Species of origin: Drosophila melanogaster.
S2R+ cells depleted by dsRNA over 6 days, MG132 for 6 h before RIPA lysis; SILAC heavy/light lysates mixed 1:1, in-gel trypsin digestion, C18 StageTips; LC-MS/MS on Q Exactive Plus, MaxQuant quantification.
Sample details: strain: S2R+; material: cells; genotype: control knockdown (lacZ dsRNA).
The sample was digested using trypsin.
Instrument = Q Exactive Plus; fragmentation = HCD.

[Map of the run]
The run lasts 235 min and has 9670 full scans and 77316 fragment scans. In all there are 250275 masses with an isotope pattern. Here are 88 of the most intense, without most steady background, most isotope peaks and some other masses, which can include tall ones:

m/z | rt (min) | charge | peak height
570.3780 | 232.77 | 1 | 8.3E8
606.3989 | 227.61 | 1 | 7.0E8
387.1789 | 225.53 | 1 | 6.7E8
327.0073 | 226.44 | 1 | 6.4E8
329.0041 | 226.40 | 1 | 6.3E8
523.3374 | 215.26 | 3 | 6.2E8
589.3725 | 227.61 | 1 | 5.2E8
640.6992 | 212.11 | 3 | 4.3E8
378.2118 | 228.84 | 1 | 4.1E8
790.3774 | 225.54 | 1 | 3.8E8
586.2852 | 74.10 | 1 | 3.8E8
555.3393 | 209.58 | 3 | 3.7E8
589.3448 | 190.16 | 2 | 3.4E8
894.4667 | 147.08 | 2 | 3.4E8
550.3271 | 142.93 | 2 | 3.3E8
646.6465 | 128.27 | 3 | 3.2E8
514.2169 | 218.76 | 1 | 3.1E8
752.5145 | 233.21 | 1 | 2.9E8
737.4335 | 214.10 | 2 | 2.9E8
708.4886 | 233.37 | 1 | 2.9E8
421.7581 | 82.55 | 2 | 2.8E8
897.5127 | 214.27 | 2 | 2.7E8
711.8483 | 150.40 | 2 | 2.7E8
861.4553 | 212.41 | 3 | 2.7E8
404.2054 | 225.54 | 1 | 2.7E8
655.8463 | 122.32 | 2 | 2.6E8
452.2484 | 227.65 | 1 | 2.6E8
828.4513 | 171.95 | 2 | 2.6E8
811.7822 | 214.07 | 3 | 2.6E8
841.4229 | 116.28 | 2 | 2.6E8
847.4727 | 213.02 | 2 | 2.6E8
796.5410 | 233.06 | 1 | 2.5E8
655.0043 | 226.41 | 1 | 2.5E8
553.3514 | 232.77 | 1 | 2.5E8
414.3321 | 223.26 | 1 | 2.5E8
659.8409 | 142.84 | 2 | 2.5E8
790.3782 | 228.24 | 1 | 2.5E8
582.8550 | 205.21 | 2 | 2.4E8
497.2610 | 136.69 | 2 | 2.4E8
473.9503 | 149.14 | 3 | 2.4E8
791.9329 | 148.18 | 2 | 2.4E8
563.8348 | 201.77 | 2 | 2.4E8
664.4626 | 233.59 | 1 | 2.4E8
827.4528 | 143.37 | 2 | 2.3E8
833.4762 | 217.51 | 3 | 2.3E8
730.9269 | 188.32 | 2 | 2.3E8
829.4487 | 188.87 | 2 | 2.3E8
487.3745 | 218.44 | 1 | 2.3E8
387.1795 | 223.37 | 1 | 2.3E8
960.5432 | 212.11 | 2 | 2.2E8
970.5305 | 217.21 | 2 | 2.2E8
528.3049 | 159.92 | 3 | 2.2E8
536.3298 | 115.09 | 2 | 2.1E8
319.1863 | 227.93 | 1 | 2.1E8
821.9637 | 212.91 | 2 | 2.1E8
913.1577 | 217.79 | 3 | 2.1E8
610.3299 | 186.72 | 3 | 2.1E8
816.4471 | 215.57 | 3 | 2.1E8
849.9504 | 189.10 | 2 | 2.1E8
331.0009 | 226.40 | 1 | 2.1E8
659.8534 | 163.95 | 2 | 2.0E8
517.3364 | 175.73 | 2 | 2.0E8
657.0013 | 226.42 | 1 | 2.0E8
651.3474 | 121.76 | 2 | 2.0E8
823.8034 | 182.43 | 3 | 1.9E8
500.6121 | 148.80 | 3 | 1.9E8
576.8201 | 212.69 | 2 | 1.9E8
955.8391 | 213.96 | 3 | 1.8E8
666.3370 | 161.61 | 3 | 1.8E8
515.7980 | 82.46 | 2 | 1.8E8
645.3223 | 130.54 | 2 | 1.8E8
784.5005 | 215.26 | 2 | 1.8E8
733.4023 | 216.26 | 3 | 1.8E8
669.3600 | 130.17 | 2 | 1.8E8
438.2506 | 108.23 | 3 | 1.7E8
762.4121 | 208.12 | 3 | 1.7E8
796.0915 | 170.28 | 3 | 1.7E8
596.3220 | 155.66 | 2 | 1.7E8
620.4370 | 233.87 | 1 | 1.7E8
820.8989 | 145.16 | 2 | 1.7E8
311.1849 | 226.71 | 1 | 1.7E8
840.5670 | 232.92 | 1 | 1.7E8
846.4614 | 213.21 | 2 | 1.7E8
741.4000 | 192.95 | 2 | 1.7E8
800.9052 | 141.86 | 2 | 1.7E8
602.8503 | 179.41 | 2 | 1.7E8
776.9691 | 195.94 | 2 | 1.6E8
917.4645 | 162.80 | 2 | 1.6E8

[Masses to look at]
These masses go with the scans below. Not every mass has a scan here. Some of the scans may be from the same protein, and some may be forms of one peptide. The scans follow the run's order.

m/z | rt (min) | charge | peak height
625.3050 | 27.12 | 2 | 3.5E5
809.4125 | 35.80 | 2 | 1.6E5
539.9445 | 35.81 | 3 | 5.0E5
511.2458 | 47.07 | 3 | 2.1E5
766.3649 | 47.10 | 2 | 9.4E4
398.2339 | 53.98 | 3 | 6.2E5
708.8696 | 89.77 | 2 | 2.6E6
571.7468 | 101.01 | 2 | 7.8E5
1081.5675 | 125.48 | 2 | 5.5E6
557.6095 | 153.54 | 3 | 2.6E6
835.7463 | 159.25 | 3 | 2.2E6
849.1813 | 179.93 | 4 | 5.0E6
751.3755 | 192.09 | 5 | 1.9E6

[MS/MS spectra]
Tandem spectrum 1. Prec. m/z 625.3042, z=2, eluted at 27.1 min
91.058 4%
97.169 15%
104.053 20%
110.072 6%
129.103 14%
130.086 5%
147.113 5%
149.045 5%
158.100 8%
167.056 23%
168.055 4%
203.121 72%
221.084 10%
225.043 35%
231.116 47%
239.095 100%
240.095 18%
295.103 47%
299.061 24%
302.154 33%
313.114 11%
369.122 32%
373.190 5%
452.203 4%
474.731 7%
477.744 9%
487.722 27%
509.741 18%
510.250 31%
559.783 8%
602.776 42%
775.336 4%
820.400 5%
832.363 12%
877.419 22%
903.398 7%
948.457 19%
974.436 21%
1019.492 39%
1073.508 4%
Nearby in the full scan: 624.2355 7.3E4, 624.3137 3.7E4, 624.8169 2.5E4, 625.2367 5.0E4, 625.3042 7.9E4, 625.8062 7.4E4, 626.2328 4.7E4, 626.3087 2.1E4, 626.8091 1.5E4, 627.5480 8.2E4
Ion assignments: 147.113 y1, 1019.492 y8, 510.250 y8 2+, 559.783 y9 2+, 231.116 b2, 129.103 y1-H2O, 130.086 y1-NH3, 203.121 a2, 104.053 immonium M, 110.072 immonium H
Call: MVRM[Dioxidation]EHSSLK
P(correct): 35%
Competing matches: something else (confidence 65%)
From: Girdin, isoform A (Girdin, Q9VZT7), if the peptide is right

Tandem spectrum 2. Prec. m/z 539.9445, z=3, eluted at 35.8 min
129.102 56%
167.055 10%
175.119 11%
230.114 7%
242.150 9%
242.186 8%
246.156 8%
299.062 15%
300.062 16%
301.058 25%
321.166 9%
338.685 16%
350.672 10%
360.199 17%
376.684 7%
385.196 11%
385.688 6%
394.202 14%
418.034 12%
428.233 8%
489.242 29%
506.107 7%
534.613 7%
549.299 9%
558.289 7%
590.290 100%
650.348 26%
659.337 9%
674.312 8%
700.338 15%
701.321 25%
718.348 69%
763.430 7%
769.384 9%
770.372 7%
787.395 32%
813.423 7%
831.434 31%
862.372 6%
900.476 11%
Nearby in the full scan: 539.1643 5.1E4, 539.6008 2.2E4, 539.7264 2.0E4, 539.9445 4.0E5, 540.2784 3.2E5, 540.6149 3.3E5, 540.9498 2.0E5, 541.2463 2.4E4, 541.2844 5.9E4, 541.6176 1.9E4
Ion assignments: 175.119 y1, 246.156 y2, 360.199 y3, 489.242 y4, 590.290 y5, 718.348 y6, 831.434 y7, 242.186 b2, 558.289 b5, 659.337 b6, 787.395 b7, 394.202 b7 2+, 900.476 b8, 700.338 y6-H2O, 701.321 y6-NH3, 350.672 y6-H2O 2+, 813.423 y7-H2O, 321.166 b6-H2O 2+, 769.384 b7-H2O, 770.372 b7-NH3, 385.196 b7-H2O 2+, 385.688 b7-NH3 2+, 230.114 TQ internal, 242.150 QL internal
Call: IKDSNTQLQTENAR
P(correct): 99%
From: Girdin, isoform A (Girdin, Q9VZT7)

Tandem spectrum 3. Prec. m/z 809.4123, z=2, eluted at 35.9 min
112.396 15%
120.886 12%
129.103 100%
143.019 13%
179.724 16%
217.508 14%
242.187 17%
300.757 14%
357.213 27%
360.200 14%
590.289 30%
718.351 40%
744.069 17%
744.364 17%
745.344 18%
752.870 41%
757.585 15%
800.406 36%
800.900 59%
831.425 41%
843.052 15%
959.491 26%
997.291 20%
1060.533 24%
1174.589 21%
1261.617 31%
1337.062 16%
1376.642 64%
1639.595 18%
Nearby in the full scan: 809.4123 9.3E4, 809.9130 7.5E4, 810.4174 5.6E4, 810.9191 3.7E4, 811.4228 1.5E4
The same neutral mass as scan 2, in a different charge state and at about the same time. Recurring here: scan 2's b2, y3, y5, y6 and y7.
Ion assignments: 360.200 y3, 590.289 y5, 718.351 y6, 831.425 y7, 959.491 y8, 1060.533 y9, 1174.589 y10, 1261.617 y11, 1376.642 y12, 752.870 y13 2+, 242.187 b2, 357.213 b3, 744.364 y13-NH3 2+, 800.406 precursor-H2O 2+, 800.900 precursor-NH3 2+
Call: IKDSNTQLQTENAR
P(correct): 99%
From: Girdin, isoform A (Girdin, Q9VZT7)

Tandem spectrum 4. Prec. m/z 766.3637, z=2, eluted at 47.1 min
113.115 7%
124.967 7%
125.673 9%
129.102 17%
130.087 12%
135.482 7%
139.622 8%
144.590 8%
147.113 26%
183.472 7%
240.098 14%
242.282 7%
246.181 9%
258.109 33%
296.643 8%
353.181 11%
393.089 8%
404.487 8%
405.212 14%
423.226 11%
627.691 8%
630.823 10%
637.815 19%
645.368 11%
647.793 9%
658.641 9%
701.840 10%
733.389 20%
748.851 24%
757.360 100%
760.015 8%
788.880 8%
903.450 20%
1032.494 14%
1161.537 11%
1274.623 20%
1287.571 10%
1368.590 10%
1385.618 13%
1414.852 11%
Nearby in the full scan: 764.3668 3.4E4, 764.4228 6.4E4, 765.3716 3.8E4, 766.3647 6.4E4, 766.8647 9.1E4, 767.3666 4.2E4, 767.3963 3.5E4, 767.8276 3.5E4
Ion assignments: 147.113 y1, 246.181 y2, 645.368 y6, 903.450 y8, 1032.494 y9, 1161.537 y10, 1274.623 y11, 637.815 y11 2+, 701.840 y12 2+, 258.109 b2, 1385.618 b12, 129.102 y1-H2O, 130.087 y1-NH3, 240.098 b2-H2O, 353.181 b3-H2O, 1368.590 b12-NH3, 757.360 precursor-H2O 2+
Call: EQLEEEEREGGVK
P(correct): 99%
From: Girdin, isoform A (Girdin, Q9VZT7)

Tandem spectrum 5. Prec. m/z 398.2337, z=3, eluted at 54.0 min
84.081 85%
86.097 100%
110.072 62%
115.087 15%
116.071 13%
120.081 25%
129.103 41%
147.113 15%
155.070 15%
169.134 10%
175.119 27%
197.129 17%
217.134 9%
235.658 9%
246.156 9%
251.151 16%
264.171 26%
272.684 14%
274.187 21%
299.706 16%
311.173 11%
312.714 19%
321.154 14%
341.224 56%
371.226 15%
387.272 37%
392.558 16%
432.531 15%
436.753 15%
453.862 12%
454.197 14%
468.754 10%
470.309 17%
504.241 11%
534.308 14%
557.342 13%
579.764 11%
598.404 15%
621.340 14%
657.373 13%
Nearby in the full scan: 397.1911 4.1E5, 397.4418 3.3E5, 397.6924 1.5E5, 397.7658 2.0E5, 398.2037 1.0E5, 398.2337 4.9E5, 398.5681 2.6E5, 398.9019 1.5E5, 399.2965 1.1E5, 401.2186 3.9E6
Ion assignments: 175.119 y1, 274.187 y2, 387.272 y3, 534.308 y4, 621.340 y5, 311.173 y5 2+, 468.754 y8 2+, 129.103 b2 2+, 470.309 y4-CH4SO, 557.342 y5-CH4SO, 436.753 y8-CH4SO 2+, 392.558 precursor-NH3 3+, 84.081 immonium K-NH3, 86.097 immonium L/I, 120.081 immonium F
Call: KKPFASM[Oxidation]LVR
P(correct): 99%
From: Girdin, isoform A (Girdin, Q9VZT7)

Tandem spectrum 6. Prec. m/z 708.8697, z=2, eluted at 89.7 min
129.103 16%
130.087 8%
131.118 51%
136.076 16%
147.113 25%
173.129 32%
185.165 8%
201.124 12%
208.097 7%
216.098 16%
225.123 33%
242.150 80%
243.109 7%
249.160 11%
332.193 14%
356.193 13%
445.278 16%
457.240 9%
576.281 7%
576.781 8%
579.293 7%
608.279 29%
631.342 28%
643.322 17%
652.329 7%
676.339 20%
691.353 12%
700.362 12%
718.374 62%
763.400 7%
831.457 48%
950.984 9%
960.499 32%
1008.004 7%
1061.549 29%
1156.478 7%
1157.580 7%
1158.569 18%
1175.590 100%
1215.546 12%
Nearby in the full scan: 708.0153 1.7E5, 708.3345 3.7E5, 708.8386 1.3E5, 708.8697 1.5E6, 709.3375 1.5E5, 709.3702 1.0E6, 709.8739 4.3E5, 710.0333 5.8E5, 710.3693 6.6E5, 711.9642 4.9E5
Ion assignments: 147.113 y1, 332.193 y3, 445.278 y4, 631.342 y6, 718.374 y7, 831.457 y8, 960.499 y9, 1061.549 y10, 1175.590 y11, 652.329 y12 2+, 242.150 b2, 356.193 b3, 457.240 b4, 129.103 y1-H2O, 130.087 y1-NH3, 201.124 y2-NH3, 1157.580 y11-H2O, 1158.569 y11-NH3, 579.293 y11-H2O 2+, 643.322 y12-H2O 2+, 225.123 b2-NH3, 700.362 precursor-NH3 2+, 216.098 NT internal, 243.109 QN internal
Call: LQNTELSGELNAK
P(correct): 99%
From: Girdin, isoform A (Girdin, Q9VZT7)

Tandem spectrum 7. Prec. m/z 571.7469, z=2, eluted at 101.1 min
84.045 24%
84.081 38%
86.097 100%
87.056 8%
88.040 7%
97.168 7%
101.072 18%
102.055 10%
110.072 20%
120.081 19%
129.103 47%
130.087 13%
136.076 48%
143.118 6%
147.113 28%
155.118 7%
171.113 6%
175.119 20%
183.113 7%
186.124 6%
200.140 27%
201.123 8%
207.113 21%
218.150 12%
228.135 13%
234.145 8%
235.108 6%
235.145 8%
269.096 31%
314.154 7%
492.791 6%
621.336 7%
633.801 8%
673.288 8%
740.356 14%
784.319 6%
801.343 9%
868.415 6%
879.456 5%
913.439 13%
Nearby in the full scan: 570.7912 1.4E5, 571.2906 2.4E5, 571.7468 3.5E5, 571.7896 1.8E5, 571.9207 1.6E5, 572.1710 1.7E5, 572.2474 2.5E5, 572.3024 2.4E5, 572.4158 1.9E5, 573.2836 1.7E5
Ion assignments: 147.113 y1, 234.145 y2, 673.288 y5, 801.343 y6, 129.103 y1-H2O, 130.087 y1-NH3, 784.319 y6-NH3, 314.154 a2, 84.045 immonium E-H2O, 84.081 immonium K-NH3, 86.097 immonium L/I, 101.072 immonium Q, 102.055 immonium E, 136.076 immonium Y
Call: C[Nethylmaleimide]LQM[Oxidation]EYSK
P(correct): 99%
From: Girdin, isoform A (Girdin, Q9VZT7)

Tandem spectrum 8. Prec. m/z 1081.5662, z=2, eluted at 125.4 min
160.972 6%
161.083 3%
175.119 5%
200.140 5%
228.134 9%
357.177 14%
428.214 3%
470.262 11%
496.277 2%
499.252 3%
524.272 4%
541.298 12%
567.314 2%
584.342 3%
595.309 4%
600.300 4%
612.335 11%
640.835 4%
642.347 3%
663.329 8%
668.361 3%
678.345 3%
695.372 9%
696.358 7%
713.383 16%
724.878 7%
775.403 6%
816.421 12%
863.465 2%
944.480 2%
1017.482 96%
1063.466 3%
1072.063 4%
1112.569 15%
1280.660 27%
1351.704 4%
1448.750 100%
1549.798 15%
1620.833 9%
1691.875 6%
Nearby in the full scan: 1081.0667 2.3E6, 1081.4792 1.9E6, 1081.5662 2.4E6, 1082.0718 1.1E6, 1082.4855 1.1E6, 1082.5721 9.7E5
Ion assignments: 175.119 y1, 816.421 y7, 944.480 y8, 1112.569 y10, 1280.660 y12, 640.835 y12 2+, 1351.704 y13, 1448.750 y14, 724.878 y14 2+, 1549.798 y15, 775.403 y15 2+, 1620.833 y16, 1691.875 y17, 228.134 b2, 357.177 b3, 470.262 b4, 541.298 b5, 612.335 b6, 713.383 b7, 524.272 b5-NH3, 595.309 b6-NH3, 695.372 b7-H2O, 696.358 b7-NH3, 863.465 b9-H2O, 200.140 a2, 584.342 a6, 1072.063 precursor-H2O 2+
Call: NIELAATPAPAPAQPSSQELR via the M+1 peak
P(correct): 99%
From: Girdin, isoform A (Girdin, Q9VZT7)

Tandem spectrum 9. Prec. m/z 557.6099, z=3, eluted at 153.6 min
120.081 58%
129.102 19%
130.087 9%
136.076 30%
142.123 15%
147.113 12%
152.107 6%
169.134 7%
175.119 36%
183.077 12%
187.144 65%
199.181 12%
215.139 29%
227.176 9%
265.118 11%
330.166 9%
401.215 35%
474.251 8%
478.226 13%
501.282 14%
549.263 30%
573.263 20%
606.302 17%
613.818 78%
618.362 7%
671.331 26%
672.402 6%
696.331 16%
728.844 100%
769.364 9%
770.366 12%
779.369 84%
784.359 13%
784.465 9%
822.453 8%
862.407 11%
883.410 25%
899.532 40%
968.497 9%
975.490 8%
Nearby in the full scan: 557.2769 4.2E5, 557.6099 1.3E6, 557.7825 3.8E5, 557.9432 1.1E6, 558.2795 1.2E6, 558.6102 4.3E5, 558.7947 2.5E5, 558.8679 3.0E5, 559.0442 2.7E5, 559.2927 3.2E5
Ion assignments: 175.119 y1, 478.226 y4, 549.263 y5, 696.331 y6, 613.818 y10 2+, 671.331 y11 2+, 728.844 y12 2+, 779.369 y13 2+, 215.139 b2, 330.166 b3, 862.407 b7, 975.490 b8, 770.366 y13-H2O 2+, 187.144 a2, 120.081 immonium F
Call: LTDDFRNLFATSDR
P(correct): 99%
From: Girdin, isoform A (Girdin, Q9VZT7)

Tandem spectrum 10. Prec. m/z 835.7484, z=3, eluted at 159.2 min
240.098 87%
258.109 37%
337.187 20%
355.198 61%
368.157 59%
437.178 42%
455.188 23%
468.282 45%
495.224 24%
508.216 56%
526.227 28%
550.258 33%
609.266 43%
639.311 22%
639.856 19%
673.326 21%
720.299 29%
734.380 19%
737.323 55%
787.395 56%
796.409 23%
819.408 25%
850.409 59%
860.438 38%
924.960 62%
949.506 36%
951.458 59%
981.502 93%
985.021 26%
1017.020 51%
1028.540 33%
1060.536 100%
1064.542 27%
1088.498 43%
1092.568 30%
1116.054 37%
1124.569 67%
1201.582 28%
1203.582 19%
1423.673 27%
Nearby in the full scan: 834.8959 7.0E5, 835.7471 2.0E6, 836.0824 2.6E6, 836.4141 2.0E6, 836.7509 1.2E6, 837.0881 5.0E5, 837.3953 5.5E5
Ion assignments: 495.224 y4, 609.266 y5, 737.323 y6, 850.409 y7, 951.458 y8, 1064.542 y9, 796.409 y13 2+, 860.438 y14 2+, 924.960 y15 2+, 981.502 y16 2+, 1017.020 y17 2+, 1060.536 y18 2+, 1124.569 y19 2+, 258.109 b2, 673.326 y6-CH4SO, 720.299 y6-NH3, 949.506 y16-CH4SO 2+, 985.021 y17-CH4SO 2+, 1028.540 y18-CH4SO 2+, 1092.568 y19-CH4SO 2+, 1116.054 y19-NH3 2+, 240.098 b2-H2O, 368.157 b3-H2O, 455.188 b4-H2O, 526.227 b5-H2O, 639.311 b6-H2O, 1423.673 b12-H2O, 819.408 b14-H2O 2+
Call: EQQSALEQRIEELTIQNSNM[Oxidation]K
P(correct): 99%
From: Girdin, isoform A (Girdin, Q9VZT7)

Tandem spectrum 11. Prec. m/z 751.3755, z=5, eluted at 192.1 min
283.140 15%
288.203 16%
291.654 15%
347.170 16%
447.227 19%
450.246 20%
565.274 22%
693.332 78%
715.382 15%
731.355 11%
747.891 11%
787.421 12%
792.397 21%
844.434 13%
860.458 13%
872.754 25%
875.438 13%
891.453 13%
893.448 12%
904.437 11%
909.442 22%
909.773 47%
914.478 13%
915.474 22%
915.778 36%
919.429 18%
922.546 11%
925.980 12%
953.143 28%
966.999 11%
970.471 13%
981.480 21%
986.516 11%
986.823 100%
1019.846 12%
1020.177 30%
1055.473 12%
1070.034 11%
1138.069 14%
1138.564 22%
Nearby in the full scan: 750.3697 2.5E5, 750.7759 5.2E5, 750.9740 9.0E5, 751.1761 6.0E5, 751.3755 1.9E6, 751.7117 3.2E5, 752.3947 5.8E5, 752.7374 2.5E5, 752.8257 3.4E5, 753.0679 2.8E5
Ion assignments: 747.891 y12 2+, 891.453 y15 2+, 1138.069 y19 2+, 872.754 y21 3+, 953.143 y23 3+, 986.823 y24 3+, 1019.846 y25 3+, 450.246 b4, 565.274 b5, 283.140 b5 2+, 693.332 b6, 347.170 b6 2+, 792.397 b7, 893.448 b8, 447.227 b8 2+, 875.438 b8-H2O, 919.429 b15-H2O 2+, 1020.177 y25 3+ M+1, 1138.564 y19 2+ M+1
Call: HALQDQVTLQC[Nethylmaleimide]LHDQLSAEYESLNKDKEQLK via the M+3 peak
P(correct): 80%
Competing matches: HALQDQVTLQC[Nethylmaleimide]LHDQ[Deamidated]LSAEYESLNKDKEQLK via the M+2 peak (confidence 5%); something else (confidence 15%)
The 1 Da shift has two readings: isotope or deamidation.
From: Girdin, isoform A (Girdin, Q9VZT7)

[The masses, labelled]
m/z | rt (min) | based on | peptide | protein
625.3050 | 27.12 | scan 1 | MVRM[Dioxidation]EHSSLK (only a guess) | Girdin, if the peptide is right
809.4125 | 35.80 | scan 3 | IKDSNTQLQTENAR | Girdin
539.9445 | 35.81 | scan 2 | IKDSNTQLQTENAR | Girdin
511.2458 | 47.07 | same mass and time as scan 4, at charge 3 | EQLEEEEREGGVK | Girdin
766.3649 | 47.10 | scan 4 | EQLEEEEREGGVK | Girdin
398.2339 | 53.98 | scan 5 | KKPFASM[Oxidation]LVR | Girdin
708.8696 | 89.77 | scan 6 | LQNTELSGELNAK | Girdin
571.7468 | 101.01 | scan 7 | C[Nethylmaleimide]LQM[Oxidation]EYSK | Girdin
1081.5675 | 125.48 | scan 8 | NIELAATPAPAPAQPSSQELR via the M+1 peak | Girdin
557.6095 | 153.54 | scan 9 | LTDDFRNLFATSDR | Girdin
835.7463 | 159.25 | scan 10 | EQQSALEQRIEELTIQNSNM[Oxidation]K | Girdin
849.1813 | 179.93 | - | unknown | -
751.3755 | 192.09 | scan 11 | HALQDQVTLQC[Nethylmaleimide]LHDQLSAEYESLNKDKEQLK via the M+3 peak (uncertain) | Girdin

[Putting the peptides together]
- Scans 2, 3, 4, 5, 6, 7, 8, 9, 10 and 11: 9 peptides of Girdin, isoform A (Girdin, Q9VZT7). These scans cover residues 768-780, 798-818, 837-850, 899-929, 944-964, 980-993, 1017-1029, 1035-1042 and 1128-1137 of its 1381 residues. Scan 1 may belong here too.